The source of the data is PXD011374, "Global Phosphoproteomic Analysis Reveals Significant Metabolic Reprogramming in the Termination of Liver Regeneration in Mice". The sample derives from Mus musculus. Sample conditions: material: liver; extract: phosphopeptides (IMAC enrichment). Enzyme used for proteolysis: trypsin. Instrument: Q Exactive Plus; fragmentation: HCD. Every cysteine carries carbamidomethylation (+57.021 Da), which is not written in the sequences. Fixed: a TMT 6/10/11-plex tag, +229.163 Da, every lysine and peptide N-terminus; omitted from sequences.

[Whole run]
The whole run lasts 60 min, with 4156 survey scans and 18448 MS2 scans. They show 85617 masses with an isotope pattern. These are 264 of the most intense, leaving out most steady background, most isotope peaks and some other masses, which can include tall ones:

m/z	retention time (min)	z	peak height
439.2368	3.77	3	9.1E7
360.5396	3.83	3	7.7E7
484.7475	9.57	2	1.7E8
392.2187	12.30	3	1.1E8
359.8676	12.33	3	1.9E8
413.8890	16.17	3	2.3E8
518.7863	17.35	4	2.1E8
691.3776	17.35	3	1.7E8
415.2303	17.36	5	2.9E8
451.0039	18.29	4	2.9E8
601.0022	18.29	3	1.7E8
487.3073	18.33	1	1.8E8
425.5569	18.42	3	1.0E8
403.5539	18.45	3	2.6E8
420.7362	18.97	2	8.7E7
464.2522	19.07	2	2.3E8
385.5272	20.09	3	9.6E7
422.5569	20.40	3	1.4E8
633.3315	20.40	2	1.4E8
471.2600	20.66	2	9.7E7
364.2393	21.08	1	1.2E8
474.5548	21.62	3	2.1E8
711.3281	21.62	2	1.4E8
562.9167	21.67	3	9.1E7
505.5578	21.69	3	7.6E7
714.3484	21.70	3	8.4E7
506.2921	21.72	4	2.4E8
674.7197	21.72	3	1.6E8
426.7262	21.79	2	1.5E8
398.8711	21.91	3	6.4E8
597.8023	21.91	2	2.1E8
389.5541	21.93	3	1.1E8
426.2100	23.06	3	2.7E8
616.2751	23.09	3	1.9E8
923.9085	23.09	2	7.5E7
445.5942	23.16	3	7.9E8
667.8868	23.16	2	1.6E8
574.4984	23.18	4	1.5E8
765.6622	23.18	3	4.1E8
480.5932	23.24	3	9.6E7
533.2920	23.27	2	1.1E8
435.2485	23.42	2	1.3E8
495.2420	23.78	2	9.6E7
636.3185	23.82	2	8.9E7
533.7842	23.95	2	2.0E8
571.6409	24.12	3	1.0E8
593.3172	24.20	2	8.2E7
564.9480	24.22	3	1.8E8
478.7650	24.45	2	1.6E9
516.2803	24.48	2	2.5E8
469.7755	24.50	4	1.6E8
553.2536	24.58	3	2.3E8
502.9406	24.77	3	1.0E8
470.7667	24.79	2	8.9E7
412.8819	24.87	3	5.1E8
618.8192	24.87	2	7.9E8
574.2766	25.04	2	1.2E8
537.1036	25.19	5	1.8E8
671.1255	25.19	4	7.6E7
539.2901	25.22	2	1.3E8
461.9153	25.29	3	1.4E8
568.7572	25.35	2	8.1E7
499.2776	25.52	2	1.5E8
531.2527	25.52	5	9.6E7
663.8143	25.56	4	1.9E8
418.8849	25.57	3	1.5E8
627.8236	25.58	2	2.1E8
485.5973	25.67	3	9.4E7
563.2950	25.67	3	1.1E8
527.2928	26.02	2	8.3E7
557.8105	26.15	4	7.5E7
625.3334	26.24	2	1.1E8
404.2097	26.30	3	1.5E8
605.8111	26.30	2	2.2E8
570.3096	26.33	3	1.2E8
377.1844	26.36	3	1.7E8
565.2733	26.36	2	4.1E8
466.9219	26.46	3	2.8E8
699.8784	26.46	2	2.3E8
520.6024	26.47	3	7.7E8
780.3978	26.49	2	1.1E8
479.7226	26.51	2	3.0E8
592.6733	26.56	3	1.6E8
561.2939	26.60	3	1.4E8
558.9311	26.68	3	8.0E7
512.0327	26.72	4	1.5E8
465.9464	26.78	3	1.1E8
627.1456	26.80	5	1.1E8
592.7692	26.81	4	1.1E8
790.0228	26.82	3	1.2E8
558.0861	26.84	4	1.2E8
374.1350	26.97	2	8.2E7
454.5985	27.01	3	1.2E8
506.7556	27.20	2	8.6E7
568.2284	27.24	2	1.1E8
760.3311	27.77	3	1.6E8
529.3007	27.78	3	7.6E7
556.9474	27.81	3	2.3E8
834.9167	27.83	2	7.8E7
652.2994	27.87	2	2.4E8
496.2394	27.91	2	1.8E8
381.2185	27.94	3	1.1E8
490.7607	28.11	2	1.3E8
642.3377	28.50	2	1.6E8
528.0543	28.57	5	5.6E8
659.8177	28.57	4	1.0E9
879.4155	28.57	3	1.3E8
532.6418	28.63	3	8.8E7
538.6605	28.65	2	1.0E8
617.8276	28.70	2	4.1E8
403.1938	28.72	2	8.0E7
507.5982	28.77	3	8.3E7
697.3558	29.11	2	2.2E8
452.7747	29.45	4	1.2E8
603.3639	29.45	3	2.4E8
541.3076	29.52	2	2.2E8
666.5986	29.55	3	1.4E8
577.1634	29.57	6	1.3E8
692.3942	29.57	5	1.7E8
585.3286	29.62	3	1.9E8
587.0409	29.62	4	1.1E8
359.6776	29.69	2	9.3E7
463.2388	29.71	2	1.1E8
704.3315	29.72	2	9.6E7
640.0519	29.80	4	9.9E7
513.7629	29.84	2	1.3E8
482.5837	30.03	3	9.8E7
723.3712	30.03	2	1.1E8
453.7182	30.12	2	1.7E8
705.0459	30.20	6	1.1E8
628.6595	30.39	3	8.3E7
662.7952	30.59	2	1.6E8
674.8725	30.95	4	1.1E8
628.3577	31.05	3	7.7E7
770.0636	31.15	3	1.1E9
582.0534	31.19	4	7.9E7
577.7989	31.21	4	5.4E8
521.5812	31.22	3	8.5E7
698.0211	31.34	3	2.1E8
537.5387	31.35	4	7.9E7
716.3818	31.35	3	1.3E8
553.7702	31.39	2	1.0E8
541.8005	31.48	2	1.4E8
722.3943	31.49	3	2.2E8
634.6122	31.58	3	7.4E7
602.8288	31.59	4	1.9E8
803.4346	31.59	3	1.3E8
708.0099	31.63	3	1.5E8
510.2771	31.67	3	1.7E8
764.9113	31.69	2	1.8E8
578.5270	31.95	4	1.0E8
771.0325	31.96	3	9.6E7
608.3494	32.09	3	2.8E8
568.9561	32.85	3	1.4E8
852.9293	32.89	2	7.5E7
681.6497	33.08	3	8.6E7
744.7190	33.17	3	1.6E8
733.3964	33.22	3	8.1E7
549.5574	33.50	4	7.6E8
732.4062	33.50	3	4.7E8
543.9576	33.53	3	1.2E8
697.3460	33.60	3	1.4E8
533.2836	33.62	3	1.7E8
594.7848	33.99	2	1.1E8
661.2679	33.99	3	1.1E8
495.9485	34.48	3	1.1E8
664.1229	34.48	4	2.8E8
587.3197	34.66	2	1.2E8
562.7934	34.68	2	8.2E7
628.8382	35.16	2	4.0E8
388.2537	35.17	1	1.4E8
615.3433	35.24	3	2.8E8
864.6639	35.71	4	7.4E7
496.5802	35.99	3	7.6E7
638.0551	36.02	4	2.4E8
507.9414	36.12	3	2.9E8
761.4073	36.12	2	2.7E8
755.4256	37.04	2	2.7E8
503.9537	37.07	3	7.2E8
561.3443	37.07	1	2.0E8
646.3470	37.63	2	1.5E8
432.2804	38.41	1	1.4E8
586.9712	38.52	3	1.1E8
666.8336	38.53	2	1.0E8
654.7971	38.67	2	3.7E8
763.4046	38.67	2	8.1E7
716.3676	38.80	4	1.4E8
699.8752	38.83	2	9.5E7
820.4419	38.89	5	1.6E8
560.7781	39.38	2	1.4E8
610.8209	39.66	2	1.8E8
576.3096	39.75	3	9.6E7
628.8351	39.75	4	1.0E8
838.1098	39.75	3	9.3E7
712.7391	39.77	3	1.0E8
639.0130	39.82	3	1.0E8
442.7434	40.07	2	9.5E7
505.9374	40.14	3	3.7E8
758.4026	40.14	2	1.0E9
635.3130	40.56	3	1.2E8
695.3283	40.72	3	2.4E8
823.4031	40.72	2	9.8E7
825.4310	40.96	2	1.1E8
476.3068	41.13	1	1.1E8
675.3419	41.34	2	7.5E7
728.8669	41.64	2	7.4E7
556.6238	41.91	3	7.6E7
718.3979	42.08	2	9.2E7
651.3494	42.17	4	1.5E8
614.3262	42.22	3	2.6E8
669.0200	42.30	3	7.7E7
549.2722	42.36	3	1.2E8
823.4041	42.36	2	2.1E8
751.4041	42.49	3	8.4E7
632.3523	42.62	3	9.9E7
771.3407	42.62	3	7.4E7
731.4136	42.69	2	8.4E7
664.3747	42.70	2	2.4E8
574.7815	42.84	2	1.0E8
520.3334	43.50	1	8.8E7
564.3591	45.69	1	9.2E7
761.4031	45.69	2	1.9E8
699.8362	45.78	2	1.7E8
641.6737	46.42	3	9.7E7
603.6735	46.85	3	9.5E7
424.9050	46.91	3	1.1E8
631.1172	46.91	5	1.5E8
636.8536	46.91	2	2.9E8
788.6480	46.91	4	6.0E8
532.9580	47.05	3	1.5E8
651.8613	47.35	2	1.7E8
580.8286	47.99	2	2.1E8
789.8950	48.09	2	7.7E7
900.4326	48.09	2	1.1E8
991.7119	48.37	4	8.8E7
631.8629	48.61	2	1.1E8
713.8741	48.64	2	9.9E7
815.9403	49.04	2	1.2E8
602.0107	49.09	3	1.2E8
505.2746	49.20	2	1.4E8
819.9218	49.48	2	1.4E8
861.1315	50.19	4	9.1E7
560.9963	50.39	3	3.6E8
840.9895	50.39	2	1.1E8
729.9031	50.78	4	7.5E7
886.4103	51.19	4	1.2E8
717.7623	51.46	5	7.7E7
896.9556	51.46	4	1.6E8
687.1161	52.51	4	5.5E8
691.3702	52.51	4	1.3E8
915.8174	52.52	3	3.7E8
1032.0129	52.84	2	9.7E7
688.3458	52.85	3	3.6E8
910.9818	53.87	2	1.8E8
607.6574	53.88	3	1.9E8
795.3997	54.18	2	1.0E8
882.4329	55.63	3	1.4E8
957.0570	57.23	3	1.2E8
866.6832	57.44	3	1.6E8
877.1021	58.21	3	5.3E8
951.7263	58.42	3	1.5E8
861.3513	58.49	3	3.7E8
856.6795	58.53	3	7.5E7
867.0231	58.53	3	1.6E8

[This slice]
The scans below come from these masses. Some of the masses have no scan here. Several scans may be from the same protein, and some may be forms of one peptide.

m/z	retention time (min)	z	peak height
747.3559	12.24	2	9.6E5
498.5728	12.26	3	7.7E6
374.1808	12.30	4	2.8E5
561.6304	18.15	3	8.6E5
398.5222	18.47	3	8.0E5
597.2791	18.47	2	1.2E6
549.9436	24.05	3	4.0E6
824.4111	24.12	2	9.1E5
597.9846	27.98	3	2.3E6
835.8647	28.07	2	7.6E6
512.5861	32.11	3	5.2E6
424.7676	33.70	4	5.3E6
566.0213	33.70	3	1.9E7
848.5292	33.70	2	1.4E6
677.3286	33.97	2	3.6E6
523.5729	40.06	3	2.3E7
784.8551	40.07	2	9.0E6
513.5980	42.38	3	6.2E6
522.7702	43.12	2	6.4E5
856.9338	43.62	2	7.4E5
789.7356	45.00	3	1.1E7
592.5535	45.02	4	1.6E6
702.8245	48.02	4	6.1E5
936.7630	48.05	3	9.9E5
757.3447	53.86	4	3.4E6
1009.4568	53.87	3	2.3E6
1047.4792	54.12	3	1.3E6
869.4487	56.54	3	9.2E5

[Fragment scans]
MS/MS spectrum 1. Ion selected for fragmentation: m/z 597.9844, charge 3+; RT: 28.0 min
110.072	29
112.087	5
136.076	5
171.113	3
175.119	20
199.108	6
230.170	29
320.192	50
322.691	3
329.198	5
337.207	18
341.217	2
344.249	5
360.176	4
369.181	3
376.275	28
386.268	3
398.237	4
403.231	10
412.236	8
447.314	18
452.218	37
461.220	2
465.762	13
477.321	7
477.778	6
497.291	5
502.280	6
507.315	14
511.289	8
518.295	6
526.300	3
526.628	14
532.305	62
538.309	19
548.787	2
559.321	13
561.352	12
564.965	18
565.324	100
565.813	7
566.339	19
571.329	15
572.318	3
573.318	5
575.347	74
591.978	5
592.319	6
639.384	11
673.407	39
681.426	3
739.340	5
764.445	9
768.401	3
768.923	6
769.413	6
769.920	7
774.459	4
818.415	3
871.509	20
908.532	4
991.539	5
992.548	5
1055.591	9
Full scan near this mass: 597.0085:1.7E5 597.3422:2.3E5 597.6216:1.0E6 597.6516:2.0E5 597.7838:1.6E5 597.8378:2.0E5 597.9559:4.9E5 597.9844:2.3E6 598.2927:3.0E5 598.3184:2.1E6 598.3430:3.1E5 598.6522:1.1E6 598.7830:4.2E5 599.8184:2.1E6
Likeliest peptide: RSPS[Phospho]PSPTPEAK (85%) or RS[Phospho]PSPSPTPEAK (15%)
Ion assignments, assuming the first: 565.324 -> parent-98(3+), 320.192 -> b4-98(2+), 673.407 -> y4, 452.218 -> b6-18(2+), 230.170 -> intact tag, 376.275 -> y1, 871.509 -> y6, 337.207 -> y4(2+), 447.314 -> y2, 1055.591 -> y8, 412.236 -> b6-98(2+), 511.289 -> b8-98(2+), 199.108 -> int PT, 591.978 -> parent-18(3+), 112.087 -> imm. R-17, 360.176 -> b4-18(2+), 774.459 -> y5, 171.113 -> int PT-28, 369.181 -> b4(2+), 386.268 -> b1, 461.220 -> b6(2+)

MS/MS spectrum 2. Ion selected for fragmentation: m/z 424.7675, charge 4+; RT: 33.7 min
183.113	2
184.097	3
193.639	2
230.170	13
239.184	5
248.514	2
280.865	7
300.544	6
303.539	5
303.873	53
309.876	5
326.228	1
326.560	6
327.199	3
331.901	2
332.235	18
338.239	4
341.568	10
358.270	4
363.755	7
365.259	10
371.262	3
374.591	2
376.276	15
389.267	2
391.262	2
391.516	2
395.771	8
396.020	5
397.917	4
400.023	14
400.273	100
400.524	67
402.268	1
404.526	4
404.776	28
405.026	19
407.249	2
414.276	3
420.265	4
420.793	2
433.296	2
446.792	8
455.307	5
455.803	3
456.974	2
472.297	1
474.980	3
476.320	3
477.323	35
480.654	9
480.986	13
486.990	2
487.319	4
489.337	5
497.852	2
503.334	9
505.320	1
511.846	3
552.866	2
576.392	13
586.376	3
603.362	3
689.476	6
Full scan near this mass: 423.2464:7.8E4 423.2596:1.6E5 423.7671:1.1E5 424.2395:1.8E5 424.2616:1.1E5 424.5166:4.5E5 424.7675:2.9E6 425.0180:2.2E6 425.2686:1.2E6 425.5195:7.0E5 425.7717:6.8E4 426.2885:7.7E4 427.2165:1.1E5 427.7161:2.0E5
Likeliest peptide: RKPS[Phospho]IVTK (99%)
Ion assignments: 400.273 -> parent-98(4+), 400.524 -> parent-98(4+) 13C, 477.323 -> y2, 376.276 -> y1, 576.392 -> y3, 230.170 -> intact tag, 280.865 -> b3(3+), 363.755 -> b2-17(2+), 689.476 -> y4, 455.307 -> b4-98(2+), 420.265 -> parent-18(4+), 511.846 -> b5-98(2+), 248.514 -> b2(3+), 193.639 -> b1(2+), 407.249 -> b6(3+), 420.793 -> b3(2+)

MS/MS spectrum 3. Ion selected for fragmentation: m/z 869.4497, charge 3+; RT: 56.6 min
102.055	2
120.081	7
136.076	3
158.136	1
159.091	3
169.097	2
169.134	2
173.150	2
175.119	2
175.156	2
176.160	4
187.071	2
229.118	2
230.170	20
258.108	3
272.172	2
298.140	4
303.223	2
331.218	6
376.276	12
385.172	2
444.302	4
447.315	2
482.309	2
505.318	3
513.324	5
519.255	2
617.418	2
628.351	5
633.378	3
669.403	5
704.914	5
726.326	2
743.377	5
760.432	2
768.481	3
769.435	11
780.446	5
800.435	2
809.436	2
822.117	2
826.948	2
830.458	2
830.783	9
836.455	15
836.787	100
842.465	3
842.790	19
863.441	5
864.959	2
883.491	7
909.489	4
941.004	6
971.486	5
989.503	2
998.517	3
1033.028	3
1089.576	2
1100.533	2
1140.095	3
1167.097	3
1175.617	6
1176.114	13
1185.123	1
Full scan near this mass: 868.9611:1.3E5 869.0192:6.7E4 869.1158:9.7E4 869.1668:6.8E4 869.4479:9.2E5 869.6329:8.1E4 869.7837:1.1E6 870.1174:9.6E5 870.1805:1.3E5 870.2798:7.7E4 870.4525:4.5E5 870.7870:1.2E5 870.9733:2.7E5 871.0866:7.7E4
Likeliest peptide: TLS[Phospho]DDLDEAAKEFQEK (99%)
Ion assignments: 836.787 -> parent-98(3+), 230.170 -> intact tag, 376.276 -> y1, 769.435 -> y9(2+), 883.491 -> y11(2+), 120.081 -> imm. F, 331.218 -> b1, 941.004 -> y12(2+), 704.914 -> y8(2+), 971.486 -> b7-98, 743.377 -> b5-98, 513.324 -> b3-98, 863.441 -> parent-18(3+), 628.351 -> b4-98, 780.446 -> y4, 909.489 -> y5, 444.302 -> b2, 505.318 -> y2, 633.378 -> y3, 258.108 -> int QE, 1033.028 -> y14-98(2+), 998.517 -> y13(2+), 864.959 -> b12-98(2+), 800.435 -> b11-98(2+), 726.326 -> b4, 1100.533 -> b8-98, 102.055 -> imm. E, 1089.576 -> y15-98(2+), 229.118 -> int DL, 760.432 -> y9-18(2+), 989.503 -> y13-18(2+), 826.948 -> y10(2+), 303.223 -> a1

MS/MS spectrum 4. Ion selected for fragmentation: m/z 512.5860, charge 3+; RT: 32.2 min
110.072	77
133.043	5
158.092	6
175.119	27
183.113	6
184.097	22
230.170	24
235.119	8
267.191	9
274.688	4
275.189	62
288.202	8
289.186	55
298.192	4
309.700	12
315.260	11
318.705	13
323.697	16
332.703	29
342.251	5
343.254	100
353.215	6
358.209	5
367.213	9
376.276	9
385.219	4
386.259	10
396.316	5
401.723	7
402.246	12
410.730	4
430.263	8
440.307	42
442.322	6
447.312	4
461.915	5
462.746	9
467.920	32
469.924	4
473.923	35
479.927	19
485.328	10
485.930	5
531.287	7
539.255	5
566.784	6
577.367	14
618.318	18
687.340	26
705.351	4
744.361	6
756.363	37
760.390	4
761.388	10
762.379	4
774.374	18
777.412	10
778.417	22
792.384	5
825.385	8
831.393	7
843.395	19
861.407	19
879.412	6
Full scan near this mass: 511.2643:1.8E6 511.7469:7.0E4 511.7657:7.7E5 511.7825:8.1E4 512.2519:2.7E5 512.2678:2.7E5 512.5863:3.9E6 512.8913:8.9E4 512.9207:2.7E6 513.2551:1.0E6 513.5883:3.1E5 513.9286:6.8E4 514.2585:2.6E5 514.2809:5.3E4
Likeliest peptide: IPHS[Phospho]SSSENIR (60%) or IPHSS[Phospho]SSENIR (35%)
Ion assignments, assuming the first: 343.254 -> b1, 110.072 -> imm. H, 289.186 -> b3(2+), 440.307 -> b2, 175.119 -> y1, 687.340 -> y6-18, 230.170 -> intact tag, 479.927 -> parent-98(3+), 861.407 -> y8-98, 774.374 -> y7-18, 618.318 -> y5, 323.697 -> b4-98(2+), 577.367 -> b3, 402.246 -> y3, 315.260 -> a1, 367.213 -> b5-98(2+), 235.119 -> int PH, 288.202 -> y2, 831.393 -> b5, 531.287 -> y4, 744.361 -> b4, 158.092 -> y1-17, 792.384 -> y7, 705.351 -> y6, 385.219 -> y3-17, 410.730 -> b6-98(2+)

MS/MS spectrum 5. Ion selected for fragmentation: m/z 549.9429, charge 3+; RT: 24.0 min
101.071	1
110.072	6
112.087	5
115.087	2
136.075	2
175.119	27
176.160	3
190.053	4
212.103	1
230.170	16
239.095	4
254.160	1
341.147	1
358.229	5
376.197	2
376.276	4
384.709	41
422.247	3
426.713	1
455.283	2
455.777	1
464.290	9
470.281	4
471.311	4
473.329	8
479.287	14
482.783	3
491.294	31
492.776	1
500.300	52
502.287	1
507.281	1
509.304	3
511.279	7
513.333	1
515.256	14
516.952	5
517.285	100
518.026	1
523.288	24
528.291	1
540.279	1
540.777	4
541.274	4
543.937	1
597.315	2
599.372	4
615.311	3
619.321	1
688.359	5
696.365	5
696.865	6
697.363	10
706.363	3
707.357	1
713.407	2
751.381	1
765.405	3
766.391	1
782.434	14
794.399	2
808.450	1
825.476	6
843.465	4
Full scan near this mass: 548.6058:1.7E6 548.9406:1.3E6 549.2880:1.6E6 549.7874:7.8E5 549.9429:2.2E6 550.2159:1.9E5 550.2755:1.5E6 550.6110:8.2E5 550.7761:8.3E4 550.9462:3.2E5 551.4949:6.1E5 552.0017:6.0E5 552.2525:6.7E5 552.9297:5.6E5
Likeliest peptide: QLQNS[Phospho]PRPGGER (98%)
Ion assignments: 517.285 -> parent-98(3+), 384.709 -> y7(2+), 175.119 -> y1, 230.170 -> intact tag, 515.256 -> y5, 782.434 -> b5-98, 358.229 -> b1, 688.359 -> b11-98(2+), 112.087 -> imm. R-17, 471.311 -> b2, 599.372 -> b3, 376.197 -> y7-17(2+), 713.407 -> b4, 254.160 -> int PR, 341.147 -> int PGGE, 101.071 -> imm. Q, 751.381 -> y7-17, 212.103 -> int PGG, 543.937 -> parent-18(3+)

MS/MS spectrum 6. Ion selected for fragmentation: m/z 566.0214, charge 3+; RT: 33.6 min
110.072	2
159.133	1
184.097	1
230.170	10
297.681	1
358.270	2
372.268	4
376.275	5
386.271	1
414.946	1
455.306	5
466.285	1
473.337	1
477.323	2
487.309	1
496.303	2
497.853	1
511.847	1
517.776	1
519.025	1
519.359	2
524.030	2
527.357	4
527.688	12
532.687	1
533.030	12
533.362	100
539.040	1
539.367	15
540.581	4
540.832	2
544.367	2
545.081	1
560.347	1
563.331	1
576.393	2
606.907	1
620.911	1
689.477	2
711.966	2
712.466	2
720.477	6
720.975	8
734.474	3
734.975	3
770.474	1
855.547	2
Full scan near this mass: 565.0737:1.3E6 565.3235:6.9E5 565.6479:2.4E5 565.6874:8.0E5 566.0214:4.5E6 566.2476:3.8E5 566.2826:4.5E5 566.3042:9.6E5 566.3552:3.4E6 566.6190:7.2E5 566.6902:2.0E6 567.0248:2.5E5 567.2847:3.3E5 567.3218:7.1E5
The same neutral mass as scan 2, at another charge and at about the same time. Shared peaks include scan 2's y1, y2, y3 and y4.
Likeliest peptide: RKPS[Phospho]IVTK (99%)
Ion assignments: 533.362 -> parent-98(3+), 230.170 -> intact tag, 455.306 -> b4-98(2+), 376.275 -> y1, 372.268 -> b2(2+), 477.323 -> y2, 855.547 -> y6-98, 576.393 -> y3, 689.477 -> y4, 511.847 -> b5-98(2+), 606.907 -> y7-98(2+), 560.347 -> parent-17(3+), 386.271 -> b1

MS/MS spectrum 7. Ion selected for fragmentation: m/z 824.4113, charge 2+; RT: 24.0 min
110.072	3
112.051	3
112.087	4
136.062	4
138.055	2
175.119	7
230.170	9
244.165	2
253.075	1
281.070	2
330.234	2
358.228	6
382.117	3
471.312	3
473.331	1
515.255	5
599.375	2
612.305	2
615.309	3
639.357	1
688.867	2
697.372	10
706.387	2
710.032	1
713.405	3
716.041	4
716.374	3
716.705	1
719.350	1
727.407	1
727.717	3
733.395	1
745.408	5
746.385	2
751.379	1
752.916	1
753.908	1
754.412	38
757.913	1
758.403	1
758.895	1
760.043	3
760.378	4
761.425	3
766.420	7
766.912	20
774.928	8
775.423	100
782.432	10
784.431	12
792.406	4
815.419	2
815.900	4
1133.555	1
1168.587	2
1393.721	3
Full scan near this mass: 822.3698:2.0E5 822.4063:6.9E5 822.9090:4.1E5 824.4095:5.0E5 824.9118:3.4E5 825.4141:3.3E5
The same neutral mass as scan 5, in a different charge state and at about the same time. Shared peaks include scan 5's b1, b2, b3, b4, y1 and y5.
Likeliest peptide: QLQNS[Phospho]PRPGGER (99%)
Ion assignments: 775.423 -> parent-98(2+), 782.432 -> b5-98, 230.170 -> intact tag, 175.119 -> y1, 358.228 -> b1, 515.255 -> y5, 112.087 -> imm. R-17, 815.900 -> parent-17(2+), 471.312 -> b2, 713.405 -> b4, 330.234 -> a1, 815.419 -> parent-18(2+), 599.375 -> b3, 751.379 -> y7-17, 1133.555 -> b7

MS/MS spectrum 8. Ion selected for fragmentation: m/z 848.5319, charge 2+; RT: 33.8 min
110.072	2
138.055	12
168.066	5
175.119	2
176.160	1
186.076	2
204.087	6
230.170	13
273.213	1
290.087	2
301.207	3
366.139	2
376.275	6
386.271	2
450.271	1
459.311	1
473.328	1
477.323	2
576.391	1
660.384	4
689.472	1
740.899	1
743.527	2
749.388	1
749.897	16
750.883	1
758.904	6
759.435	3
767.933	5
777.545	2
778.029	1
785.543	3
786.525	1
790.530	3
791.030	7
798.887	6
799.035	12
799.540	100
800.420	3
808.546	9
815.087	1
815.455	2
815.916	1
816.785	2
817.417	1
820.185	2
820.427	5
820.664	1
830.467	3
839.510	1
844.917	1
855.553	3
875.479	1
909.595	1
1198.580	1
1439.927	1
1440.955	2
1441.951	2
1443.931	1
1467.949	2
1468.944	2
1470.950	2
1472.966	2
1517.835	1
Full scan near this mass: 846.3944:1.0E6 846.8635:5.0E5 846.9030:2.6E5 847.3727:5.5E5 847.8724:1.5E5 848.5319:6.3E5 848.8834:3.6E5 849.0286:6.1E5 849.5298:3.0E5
The same neutral mass as scan 6, in a different charge state and at about the same time. Shared peaks include that scan's b1, y1, y2, y3 and y4.
Likeliest peptide: RKPS[Phospho]IVTK (99%)
Ion assignments: 799.540 -> parent-98(2+), 230.170 -> intact tag, 376.275 -> y1, 855.553 -> y6-98, 743.527 -> b2, 386.271 -> b1, 477.323 -> y2, 689.472 -> y4, 459.311 -> y2-18, 576.391 -> y3, 909.595 -> b4-98

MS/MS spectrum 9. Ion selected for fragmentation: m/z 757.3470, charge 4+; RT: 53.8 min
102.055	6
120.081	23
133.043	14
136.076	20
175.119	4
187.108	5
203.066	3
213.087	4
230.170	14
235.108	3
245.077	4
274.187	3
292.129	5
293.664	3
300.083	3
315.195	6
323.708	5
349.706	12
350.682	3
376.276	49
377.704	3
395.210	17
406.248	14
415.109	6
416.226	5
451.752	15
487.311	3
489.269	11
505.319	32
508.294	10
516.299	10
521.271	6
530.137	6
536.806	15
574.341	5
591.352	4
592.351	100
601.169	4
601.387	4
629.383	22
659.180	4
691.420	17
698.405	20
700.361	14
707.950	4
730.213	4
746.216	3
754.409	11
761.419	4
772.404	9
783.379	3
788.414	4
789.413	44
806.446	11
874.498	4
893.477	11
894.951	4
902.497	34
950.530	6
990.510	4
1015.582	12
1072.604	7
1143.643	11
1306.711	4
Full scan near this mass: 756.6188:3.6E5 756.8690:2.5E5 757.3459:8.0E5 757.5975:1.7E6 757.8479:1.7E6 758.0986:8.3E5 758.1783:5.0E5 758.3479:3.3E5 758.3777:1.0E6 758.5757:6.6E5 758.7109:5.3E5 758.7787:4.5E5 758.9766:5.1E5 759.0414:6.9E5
Likeliest peptide: ATGGLCLLGAYADS[Phospho]DDDESDVSEK (90%) or ATGGLCLLGAY[Phospho]ADSDDDESDVSEK (5%)
Ion assignments, assuming the first: 592.351 -> y3, 376.276 -> y1, 789.413 -> b6, 902.497 -> b7, 505.319 -> y2, 629.383 -> b5, 136.076 -> imm. Y, 395.210 -> y5-17(2+), 691.420 -> y4, 133.043 -> imm. C(cam), 230.170 -> intact tag, 1015.582 -> b8, 893.477 -> y6, 1143.643 -> b10, 806.446 -> y5, 516.299 -> b4, 1072.604 -> b9, 102.055 -> imm. E, 187.108 -> int VS, 292.129 -> int GAY, 574.341 -> y3-18, 761.419 -> a6, 245.077 -> int DE, 874.498 -> a7, 601.387 -> a5, 1306.711 -> b11, 487.311 -> y2-18, 235.108 -> int AY, 203.066 -> int SD

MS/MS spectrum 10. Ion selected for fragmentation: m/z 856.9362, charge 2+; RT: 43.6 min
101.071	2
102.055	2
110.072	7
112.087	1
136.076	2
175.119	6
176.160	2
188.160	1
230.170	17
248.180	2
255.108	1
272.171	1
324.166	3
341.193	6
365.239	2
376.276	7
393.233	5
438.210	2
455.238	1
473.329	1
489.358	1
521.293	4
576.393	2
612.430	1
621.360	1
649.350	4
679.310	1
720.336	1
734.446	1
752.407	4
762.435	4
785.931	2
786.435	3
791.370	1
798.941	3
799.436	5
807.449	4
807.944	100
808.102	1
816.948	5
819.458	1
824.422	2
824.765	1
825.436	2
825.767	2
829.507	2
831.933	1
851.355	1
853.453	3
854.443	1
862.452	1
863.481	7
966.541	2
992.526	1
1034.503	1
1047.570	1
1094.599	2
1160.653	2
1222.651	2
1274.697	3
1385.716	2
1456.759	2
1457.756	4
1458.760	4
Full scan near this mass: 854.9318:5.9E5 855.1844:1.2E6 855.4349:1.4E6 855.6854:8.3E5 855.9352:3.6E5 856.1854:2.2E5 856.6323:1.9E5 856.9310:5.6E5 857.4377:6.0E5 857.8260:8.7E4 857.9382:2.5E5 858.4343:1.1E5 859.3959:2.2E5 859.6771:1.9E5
Likeliest peptide: YQQITPSINPS[Phospho]R (99%)
Ion assignments: 807.944 -> parent-98(2+), 230.170 -> intact tag, 863.481 -> b5, 341.193 -> y3-98, 175.119 -> y1, 393.233 -> b1, 762.435 -> b4, 649.350 -> b3, 752.407 -> y7-98, 521.293 -> b2, 853.453 -> y8-98, 1274.697 -> b9, 1222.651 -> y11-98, 966.541 -> y9-98, 1094.599 -> y10-98, 101.071 -> imm. Q, 365.239 -> a1, 136.076 -> imm. Y, 1160.653 -> b8, 1047.570 -> b7, 455.238 -> y4-98, 112.087 -> imm. R-17, 621.360 -> a3

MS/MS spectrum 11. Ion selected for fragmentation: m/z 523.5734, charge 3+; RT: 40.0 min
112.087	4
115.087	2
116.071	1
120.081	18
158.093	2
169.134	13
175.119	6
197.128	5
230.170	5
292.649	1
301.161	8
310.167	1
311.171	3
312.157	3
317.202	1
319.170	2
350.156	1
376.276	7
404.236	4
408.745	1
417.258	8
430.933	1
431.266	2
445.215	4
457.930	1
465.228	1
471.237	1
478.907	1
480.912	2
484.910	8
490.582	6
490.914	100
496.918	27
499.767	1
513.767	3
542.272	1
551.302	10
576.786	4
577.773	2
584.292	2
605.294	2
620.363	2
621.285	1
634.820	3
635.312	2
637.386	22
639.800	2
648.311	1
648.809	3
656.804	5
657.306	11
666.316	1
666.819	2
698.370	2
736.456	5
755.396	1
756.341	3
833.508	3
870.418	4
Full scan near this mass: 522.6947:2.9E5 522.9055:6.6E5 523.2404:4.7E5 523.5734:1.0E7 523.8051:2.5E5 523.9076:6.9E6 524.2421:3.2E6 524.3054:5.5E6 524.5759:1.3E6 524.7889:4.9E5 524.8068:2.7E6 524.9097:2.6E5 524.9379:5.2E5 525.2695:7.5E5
Likeliest peptide: SSFFGDRGS[Phospho]GSR (98%)
Ion assignments: 490.914 -> parent-98(3+), 120.081 -> imm. F, 551.302 -> b3, 301.161 -> y3-18, 175.119 -> y1, 230.170 -> intact tag, 404.236 -> b2, 112.087 -> imm. R-17, 445.215 -> y5-98, 576.786 -> b9-98(2+), 870.418 -> b6, 648.809 -> b11-98(2+), 513.767 -> b7(2+), 319.170 -> y3, 158.093 -> y1-17, 698.370 -> b4, 577.773 -> y11-98(2+), 605.294 -> b10-98(2+), 350.156 -> y6(2+), 542.272 -> b8(2+), 317.202 -> b1, 755.396 -> b5

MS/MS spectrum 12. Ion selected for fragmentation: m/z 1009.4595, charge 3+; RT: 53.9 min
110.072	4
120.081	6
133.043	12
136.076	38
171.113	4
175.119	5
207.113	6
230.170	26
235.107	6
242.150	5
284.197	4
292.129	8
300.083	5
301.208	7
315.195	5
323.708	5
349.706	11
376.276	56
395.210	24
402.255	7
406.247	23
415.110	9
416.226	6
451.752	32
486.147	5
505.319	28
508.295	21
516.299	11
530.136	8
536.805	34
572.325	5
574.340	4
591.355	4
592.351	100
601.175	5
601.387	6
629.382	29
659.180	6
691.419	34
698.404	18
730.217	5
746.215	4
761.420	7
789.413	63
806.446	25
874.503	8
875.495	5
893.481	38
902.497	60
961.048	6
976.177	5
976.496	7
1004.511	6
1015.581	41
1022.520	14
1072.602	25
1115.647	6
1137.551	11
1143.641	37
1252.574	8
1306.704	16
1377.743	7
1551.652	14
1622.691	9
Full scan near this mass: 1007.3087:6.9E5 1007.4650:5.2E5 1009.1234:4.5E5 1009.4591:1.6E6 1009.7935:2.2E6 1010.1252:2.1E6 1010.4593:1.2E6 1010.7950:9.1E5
Same neutral mass as scan 9, at another charge and at about the same time. Shared peaks include that scan's b10, b11, y1, y2, y3, y4, y5 and y6.
Likeliest peptide: ATGGLCLLGAYADS[Phospho]DDDESDVSEK (99%)
Ion assignments: 592.351 -> y3, 789.413 -> b6, 902.497 -> b7, 376.276 -> y1, 1015.581 -> b8, 136.076 -> imm. Y, 893.481 -> y6, 1143.641 -> b10, 691.419 -> y4, 629.382 -> b5, 505.319 -> y2, 230.170 -> intact tag, 1072.602 -> b9, 806.446 -> y5, 395.210 -> y5-17(2+), 1306.704 -> b11, 1551.652 -> y12-98, 1022.520 -> y7, 133.043 -> imm. C(cam), 1137.551 -> y8, 516.299 -> b4, 1622.691 -> y13-98, 1252.574 -> y9, 292.129 -> int GAY, 874.503 -> a7, 761.420 -> a6, 1377.743 -> b12, 301.208 -> b1, 402.255 -> b2, 1115.647 -> a10, 601.387 -> a5, 235.107 -> int AY, 207.113 -> int AY-28, 1004.511 -> y7-18, 242.150 -> int LGA, 171.113 -> int GL, 574.340 -> y3-18, 284.197 -> int LLG

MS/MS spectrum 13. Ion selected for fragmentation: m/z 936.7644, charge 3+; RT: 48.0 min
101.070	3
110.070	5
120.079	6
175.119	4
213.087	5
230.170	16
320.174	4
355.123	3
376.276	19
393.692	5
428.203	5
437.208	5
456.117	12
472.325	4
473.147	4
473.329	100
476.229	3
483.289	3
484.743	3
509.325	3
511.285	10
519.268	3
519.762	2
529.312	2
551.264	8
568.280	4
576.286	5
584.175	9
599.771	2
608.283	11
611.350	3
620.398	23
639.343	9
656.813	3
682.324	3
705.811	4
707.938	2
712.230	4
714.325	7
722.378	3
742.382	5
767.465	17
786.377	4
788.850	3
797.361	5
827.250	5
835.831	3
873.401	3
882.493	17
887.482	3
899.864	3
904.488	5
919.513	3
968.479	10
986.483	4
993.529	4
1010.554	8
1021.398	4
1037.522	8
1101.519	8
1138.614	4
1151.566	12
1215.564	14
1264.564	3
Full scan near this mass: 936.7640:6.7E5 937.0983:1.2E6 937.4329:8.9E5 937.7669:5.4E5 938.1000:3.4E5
Likeliest peptide: GSHQM[Oxidation]SLDNPDY[Phospho]QQDFFPK (99%)
Ion assignments: 473.329 -> y2, 620.398 -> y3, 376.276 -> y1, 882.493 -> y5, 767.465 -> y4, 230.170 -> intact tag, 1215.564 -> b9, 456.117 -> int PDY[Phospho], 1151.566 -> b9-64, 608.283 -> b9(2+), 511.285 -> b3, 968.479 -> b7-18, 584.175 -> int PDY[Phospho]Q, 639.343 -> b4, 551.264 -> b8(2+), 1101.519 -> b8, 1037.522 -> b8-64, 1010.554 -> y6, 714.325 -> b11(2+), 120.079 -> imm. F, 437.208 -> b6(2+), 393.692 -> b5(2+), 428.203 -> b6-18(2+), 213.087 -> int PD, 797.361 -> y10(2+), 110.070 -> imm. H, 320.174 -> b4(2+), 993.529 -> y6-17, 1138.614 -> y7, 705.811 -> b11-17(2+), 786.377 -> b5, 712.230 -> int PDY[Phospho]QQ, 656.813 -> b10(2+), 483.289 -> a3, 682.324 -> y8-18(2+), 788.850 -> y10-17(2+), 722.378 -> b5-64, 484.743 -> b7-18(2+), 611.350 -> a4, 873.401 -> b6, 101.070 -> imm. Q, 899.864 -> b13(2+), 599.771 -> b9-17(2+)

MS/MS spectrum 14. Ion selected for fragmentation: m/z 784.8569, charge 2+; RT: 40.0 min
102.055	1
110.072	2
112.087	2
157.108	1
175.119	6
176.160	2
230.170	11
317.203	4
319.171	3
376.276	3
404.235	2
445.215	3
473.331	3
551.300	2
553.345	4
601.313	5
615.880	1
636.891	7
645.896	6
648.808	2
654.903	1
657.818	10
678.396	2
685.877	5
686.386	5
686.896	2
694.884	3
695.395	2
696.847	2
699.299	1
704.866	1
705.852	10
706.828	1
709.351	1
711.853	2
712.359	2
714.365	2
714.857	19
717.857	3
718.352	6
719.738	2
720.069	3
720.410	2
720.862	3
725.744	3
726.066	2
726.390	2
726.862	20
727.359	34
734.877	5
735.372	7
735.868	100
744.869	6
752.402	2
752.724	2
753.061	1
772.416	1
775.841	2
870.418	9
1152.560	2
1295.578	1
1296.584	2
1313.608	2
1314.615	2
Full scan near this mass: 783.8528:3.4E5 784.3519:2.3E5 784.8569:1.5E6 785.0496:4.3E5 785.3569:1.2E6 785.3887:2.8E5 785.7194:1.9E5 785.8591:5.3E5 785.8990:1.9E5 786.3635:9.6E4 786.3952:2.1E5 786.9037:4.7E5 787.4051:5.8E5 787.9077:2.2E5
Same neutral mass as scan 11, at another charge and at about the same time. Shared peaks include that scan's b1, b2, b3, b6, y1 and y3.
Likeliest peptide: SSFFGDRGS[Phospho]GSR (90%) or SSFFGDRGSGS[Phospho]R (5%)
Ion assignments, assuming the first: 735.868 -> parent-98(2+), 230.170 -> intact tag, 870.418 -> b6, 175.119 -> y1, 601.313 -> y6-98, 317.203 -> b1, 445.215 -> y5-98, 319.171 -> y3, 551.300 -> b3, 775.841 -> parent-18(2+), 648.808 -> b11-98(2+), 112.087 -> imm. R-17, 404.235 -> b2, 1152.560 -> b9-98, 699.299 -> y6, 157.108 -> y1-18

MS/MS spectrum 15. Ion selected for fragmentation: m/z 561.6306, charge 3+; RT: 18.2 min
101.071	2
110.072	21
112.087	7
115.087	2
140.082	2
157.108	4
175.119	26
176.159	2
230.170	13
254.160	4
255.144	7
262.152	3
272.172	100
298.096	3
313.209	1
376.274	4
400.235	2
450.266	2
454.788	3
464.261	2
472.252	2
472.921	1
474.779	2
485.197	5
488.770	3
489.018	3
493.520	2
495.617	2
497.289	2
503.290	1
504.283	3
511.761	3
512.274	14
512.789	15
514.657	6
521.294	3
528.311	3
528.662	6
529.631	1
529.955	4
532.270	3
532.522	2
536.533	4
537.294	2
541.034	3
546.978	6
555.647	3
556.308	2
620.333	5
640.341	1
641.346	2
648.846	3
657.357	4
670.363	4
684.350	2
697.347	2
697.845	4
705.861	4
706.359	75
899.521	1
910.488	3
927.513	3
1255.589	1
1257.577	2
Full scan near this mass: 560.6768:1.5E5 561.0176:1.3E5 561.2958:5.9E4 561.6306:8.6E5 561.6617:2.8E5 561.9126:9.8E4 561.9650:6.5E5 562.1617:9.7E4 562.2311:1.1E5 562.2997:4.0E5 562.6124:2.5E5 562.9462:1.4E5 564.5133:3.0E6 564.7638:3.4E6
Likeliest peptide: TRPSQQPSQGDPR (99%)
Ion assignments: 272.172 -> y2, 706.359 -> b11(2+), 175.119 -> y1, 512.789 -> b7(2+), 230.170 -> intact tag, 255.144 -> y2-17, 112.087 -> imm. R-17, 485.197 -> int PSQGD, 620.333 -> b9(2+), 697.845 -> b11-17(2+), 254.160 -> y2-18, 157.108 -> y1-18, 927.513 -> b6, 504.283 -> b7-17(2+), 910.488 -> b6-17, 648.846 -> b10(2+), 464.261 -> b6(2+), 556.308 -> b8(2+), 400.235 -> b5(2+), 101.071 -> imm. Q, 697.347 -> b11-18(2+), 899.521 -> a6, 640.341 -> b10-17(2+)

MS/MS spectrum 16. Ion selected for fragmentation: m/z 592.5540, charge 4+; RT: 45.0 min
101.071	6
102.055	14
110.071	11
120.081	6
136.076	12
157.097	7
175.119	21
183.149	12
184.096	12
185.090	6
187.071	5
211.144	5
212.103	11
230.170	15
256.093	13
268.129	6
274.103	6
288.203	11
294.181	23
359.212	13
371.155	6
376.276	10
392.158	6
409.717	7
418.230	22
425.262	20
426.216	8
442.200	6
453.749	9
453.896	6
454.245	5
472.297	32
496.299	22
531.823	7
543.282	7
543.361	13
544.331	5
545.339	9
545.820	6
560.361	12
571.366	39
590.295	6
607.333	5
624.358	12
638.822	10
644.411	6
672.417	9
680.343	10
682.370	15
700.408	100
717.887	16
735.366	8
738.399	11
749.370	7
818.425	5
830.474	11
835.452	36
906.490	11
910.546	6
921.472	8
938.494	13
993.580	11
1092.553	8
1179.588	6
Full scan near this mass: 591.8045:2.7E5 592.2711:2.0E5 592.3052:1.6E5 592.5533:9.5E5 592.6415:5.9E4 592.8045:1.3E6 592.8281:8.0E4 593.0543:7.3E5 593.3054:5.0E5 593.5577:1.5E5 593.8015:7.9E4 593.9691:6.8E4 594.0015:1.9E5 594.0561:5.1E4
Likeliest peptide: ELVEPLT[Phospho]PSGEAPNQAHLR (99%)
Ion assignments: 700.408 -> b4, 571.366 -> b3, 835.452 -> y7, 472.297 -> b2, 418.230 -> y7(2+), 496.299 -> y4, 175.119 -> y1, 425.262 -> y3, 230.170 -> intact tag, 102.055 -> imm. E, 256.093 -> int SGE-18, 359.212 -> b1, 624.358 -> y5, 183.149 -> int PL-28, 288.203 -> y2, 738.399 -> y6, 993.580 -> b7-98, 110.071 -> imm. H, 906.490 -> y8, 212.103 -> int PN, 680.343 -> y13-98(2+), 638.822 -> y12(2+), 453.749 -> y8(2+), 672.417 -> a4, 1092.553 -> y10, 426.216 -> y12(3+), 409.717 -> y7-17(2+), 157.097 -> int PS-28, 910.546 -> b6, 392.158 -> int PLT[Phospho], 274.103 -> int SGE, 371.155 -> int PSGE, 185.090 -> int PS, 1179.588 -> y11, 101.071 -> imm. Q, 590.295 -> y11(2+), 211.144 -> int PL, 607.333 -> y5-17, 818.425 -> y7-17, 187.071 -> int GE

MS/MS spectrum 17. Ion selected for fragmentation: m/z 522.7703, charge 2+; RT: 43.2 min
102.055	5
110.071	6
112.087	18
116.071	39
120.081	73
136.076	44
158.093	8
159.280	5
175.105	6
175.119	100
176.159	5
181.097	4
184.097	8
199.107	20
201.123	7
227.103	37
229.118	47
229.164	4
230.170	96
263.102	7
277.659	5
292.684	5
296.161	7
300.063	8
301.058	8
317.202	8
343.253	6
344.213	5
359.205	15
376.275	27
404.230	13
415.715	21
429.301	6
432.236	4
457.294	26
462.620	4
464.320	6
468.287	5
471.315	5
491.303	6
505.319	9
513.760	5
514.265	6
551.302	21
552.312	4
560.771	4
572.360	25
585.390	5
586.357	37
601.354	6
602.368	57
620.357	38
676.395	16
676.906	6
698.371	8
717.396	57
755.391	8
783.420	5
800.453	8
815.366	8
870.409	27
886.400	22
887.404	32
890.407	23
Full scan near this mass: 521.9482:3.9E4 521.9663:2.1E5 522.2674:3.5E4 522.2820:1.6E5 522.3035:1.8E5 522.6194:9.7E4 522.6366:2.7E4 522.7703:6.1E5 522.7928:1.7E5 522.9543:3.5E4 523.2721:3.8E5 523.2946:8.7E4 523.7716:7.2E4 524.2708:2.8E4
Relative to scan 11, this peptide measures about 524.17 Da lighter. The peaks in common include that scan's b1, b2, b3, b4, b5, b6 and y1.
Likeliest peptide: SSFFGDR (75%)
Ion assignments: 175.119 -> y1, 230.170 -> intact tag, 120.081 -> imm. F, 870.409 -> b6, 551.302 -> b3, 112.087 -> imm. R-17, 404.230 -> b2, 158.093 -> y1-17, 698.371 -> b4, 755.391 -> b5, 317.202 -> b1, 514.265 -> parent-18(2+) 13C, 513.760 -> parent-18(2+)

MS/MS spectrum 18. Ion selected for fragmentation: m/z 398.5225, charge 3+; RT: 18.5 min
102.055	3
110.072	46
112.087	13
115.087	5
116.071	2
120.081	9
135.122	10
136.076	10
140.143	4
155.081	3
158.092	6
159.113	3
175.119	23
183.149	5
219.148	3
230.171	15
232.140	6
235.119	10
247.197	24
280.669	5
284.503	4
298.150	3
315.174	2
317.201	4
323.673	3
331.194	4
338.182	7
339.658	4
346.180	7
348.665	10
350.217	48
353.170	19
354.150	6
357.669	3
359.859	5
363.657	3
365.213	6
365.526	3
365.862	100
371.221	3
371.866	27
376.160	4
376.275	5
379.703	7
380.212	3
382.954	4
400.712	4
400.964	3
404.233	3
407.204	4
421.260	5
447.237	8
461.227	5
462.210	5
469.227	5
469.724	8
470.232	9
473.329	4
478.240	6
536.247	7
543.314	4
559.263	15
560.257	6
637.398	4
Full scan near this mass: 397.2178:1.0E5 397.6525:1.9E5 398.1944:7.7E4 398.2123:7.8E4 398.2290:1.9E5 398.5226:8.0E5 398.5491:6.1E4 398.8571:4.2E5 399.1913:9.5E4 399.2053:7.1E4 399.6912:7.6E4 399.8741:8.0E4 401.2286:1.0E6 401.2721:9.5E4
Likeliest peptide: SSRES[Phospho]YR (90%)
Ion assignments: 365.862 -> parent-98(3+), 175.119 -> y1, 230.171 -> intact tag, 112.087 -> imm. R-17, 136.076 -> imm. Y, 536.247 -> y4-98, 338.182 -> y2, 379.703 -> b5-98(2+), 158.092 -> y1-17, 280.669 -> b3(2+), 461.227 -> b6-98(2+), 317.201 -> b1, 407.204 -> y3-98, 543.314 -> b3-17, 102.055 -> imm. E, 404.233 -> b2

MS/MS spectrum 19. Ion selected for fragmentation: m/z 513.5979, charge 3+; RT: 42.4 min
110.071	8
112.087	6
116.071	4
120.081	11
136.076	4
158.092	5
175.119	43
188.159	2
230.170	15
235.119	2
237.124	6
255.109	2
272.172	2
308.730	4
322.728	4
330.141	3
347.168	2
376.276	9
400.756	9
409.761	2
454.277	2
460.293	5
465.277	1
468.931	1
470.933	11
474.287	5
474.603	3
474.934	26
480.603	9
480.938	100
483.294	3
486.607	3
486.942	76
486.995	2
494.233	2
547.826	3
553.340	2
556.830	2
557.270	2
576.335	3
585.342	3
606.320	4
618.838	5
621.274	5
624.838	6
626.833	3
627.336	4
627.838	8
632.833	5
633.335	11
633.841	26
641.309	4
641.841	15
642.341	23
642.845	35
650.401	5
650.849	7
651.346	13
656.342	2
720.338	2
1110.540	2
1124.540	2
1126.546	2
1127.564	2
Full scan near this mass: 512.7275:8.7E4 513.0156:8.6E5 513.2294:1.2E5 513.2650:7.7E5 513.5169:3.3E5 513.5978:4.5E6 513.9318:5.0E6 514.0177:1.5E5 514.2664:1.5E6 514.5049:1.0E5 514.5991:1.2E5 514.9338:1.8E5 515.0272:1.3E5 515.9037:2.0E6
Likeliest peptide: GKSS[Phospho]FFGDR (75%) or GKS[Phospho]SFFGDR (25%)
Ion assignments, assuming the first: 480.938 -> parent-98(3+), 175.119 -> y1, 633.841 -> b8-98(2+), 230.170 -> intact tag, 120.081 -> imm. F, 400.756 -> b4-98(2+), 112.087 -> imm. R-17, 474.287 -> b5-98(2+), 158.092 -> y1-17, 641.309 -> y5, 322.728 -> b2(2+), 330.141 -> y3-17, 576.335 -> b7-98(2+), 547.826 -> b6-98(2+), 494.233 -> y4, 347.168 -> y3

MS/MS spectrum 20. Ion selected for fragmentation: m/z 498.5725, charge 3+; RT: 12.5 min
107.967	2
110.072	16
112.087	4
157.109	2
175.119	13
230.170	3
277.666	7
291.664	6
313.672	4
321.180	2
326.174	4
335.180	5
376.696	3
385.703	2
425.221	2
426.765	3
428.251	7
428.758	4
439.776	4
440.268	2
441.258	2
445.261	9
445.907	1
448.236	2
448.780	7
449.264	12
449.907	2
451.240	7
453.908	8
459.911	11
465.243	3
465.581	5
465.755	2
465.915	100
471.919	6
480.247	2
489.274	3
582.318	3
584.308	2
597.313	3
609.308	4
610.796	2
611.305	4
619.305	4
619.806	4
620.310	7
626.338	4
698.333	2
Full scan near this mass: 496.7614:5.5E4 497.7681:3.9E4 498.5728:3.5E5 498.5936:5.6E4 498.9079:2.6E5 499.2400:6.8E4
Likeliest peptide: SQHSTPS[Phospho]RER (95%)
Ion assignments: 465.915 -> parent-98(3+), 110.072 -> imm. H, 175.119 -> y1, 445.261 -> b2, 291.664 -> b3(2+), 335.180 -> b4(2+), 626.338 -> y5-98, 112.087 -> imm. R-17, 313.672 -> y5-98(2+), 326.174 -> b4-18(2+), 230.170 -> intact tag, 376.696 -> b5-18(2+), 582.318 -> b3, 157.109 -> y1-18, 385.703 -> b5(2+), 425.221 -> b6-18(2+)

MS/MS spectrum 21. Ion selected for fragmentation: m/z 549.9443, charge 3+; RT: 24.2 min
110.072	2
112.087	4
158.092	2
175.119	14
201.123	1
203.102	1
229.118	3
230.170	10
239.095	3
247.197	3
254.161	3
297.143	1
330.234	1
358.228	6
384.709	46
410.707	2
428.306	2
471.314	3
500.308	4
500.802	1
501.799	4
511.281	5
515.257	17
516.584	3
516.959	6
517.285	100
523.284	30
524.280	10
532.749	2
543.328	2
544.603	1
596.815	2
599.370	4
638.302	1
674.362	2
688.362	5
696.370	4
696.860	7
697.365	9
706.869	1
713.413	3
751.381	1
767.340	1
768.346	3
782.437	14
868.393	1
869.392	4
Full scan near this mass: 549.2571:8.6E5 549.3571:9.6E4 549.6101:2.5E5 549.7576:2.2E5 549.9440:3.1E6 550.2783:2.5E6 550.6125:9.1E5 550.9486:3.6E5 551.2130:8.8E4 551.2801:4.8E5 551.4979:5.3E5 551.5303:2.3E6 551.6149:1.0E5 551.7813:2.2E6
The same neutral mass as scan 7, at another charge and at about the same time. Shared peaks include scan 7's b1, b2, b3, b4, y1 and y5.
Likeliest peptide: QLQNS[Phospho]PRPGGER (99%)
Ion assignments: 517.285 -> parent-98(3+), 384.709 -> y7(2+), 515.257 -> y5, 175.119 -> y1, 782.437 -> b5-98, 230.170 -> intact tag, 358.228 -> b1, 688.362 -> b11-98(2+), 112.087 -> imm. R-17, 599.370 -> b3, 713.413 -> b4, 254.161 -> int PR, 471.314 -> b2, 596.815 -> y11-98(2+), 158.092 -> y1-17, 751.381 -> y7-17, 330.234 -> a1

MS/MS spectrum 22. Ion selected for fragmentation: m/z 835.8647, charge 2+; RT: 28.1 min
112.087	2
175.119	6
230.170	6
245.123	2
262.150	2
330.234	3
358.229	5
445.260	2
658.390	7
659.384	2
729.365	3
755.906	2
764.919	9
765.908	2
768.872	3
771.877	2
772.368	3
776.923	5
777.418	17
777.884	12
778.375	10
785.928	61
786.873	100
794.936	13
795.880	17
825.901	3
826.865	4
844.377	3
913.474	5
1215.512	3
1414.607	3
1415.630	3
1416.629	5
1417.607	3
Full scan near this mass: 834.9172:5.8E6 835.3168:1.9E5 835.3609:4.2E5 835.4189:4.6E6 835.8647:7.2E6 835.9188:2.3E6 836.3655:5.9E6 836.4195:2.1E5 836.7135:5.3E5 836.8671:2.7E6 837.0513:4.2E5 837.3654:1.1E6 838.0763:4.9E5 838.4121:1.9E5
Likeliest peptide: QSSGAS[Phospho]SSSFSSSR (55%) or QSS[Phospho]GASSSSFSSSR (30%)
Ion assignments, assuming the first: 786.873 -> parent-98(2+), 175.119 -> y1, 230.170 -> intact tag, 358.229 -> b1, 826.865 -> parent-18(2+), 330.234 -> a1, 1215.512 -> y13-98, 729.365 -> b6-98, 844.377 -> y8, 112.087 -> imm. R-17, 262.150 -> y2, 445.260 -> b2, 245.123 -> y2-17

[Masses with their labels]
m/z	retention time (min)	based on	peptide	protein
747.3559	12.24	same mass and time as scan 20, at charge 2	SQHSTPS[Phospho]RER	Map3k20
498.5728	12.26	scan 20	SQHSTPS[Phospho]RER	Map3k20
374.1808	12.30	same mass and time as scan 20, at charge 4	SQHSTPS[Phospho]RER	Map3k20
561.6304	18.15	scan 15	TRPSQQPSQGDPR	Slc30a10
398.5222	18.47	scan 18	SSRES[Phospho]YR	Slc30a10 (or a close relative)
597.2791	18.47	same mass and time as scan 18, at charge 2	SSRES[Phospho]YR	Slc30a10 (or a close relative)
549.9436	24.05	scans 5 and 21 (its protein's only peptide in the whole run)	QLQNS[Phospho]PRPGGER	Plekhg1 (rests on one peptide)
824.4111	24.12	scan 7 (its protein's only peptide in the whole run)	QLQNS[Phospho]PRPGGER	Plekhg1 (rests on one peptide)
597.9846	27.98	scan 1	RSPS[Phospho]PSPTPEAK (site uncertain)	Smarcc2
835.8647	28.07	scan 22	QSSGAS[Phospho]SSSFSSSR (site uncertain)	Ddx3x
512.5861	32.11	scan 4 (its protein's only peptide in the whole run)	IPHS[Phospho]SSSENIR (site uncertain)	Ssh2 (rests on one peptide)
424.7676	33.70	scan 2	RKPS[Phospho]IVTK	Atrx
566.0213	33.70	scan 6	RKPS[Phospho]IVTK	Atrx
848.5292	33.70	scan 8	RKPS[Phospho]IVTK	Atrx
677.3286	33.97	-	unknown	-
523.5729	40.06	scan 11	SSFFGDRGS[Phospho]GSR	Ddx3x
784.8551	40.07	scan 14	SSFFGDRGS[Phospho]GSR (site uncertain)	Ddx3x
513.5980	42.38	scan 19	GKSS[Phospho]FFGDR (site uncertain)	Ddx3x
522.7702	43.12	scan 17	SSFFGDR (uncertain)	Ddx3x, if the peptide is right
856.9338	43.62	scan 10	YQQITPSINPS[Phospho]R	Map3k20
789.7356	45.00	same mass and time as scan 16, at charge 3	ELVEPLT[Phospho]PSGEAPNQAHLR	Egfr
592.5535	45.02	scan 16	ELVEPLT[Phospho]PSGEAPNQAHLR	Egfr
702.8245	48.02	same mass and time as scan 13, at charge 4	GSHQM[Oxidation]SLDNPDY[Phospho]QQDFFPK	Egfr
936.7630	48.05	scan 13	GSHQM[Oxidation]SLDNPDY[Phospho]QQDFFPK	Egfr
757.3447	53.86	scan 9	ATGGLCLLGAYADS[Phospho]DDDESDVSEK (site uncertain)	Fnbp4
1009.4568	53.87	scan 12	ATGGLCLLGAYADS[Phospho]DDDESDVSEK	Fnbp4
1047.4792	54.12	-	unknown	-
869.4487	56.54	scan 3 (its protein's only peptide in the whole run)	TLS[Phospho]DDLDEAAKEFQEK	Nat10 (rests on one peptide)

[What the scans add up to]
- Scans 10 and 20: 2 peptides of Mitogen-activated protein kinase kinase kinase 20 (Map3k20, Q9ESL4). These scans cover residues 624-635 and 700-709 of its 802 residues.
- Scans 11, 14, 19 and 22: 3 peptides of ATP-dependent RNA helicase DDX3X (Ddx3x, Q62167). These scans cover residues 80-93 and 604-617 of its 662 residues. Scan 17 may belong here too.
- Scans 13 and 16: 2 peptides of Epidermal growth factor receptor (Egfr, Q01279). These scans cover residues 689-707 and 1161-1179 of its 1210 residues.
- Scans 15 and 18: 2 peptides of Calcium/manganese antiporter SLC30A10 (Slc30a10, Q3UVU3). These scans cover residues 150-162 and 427-433 of its 470 residues. 1 of the peptides could also come from a close relative.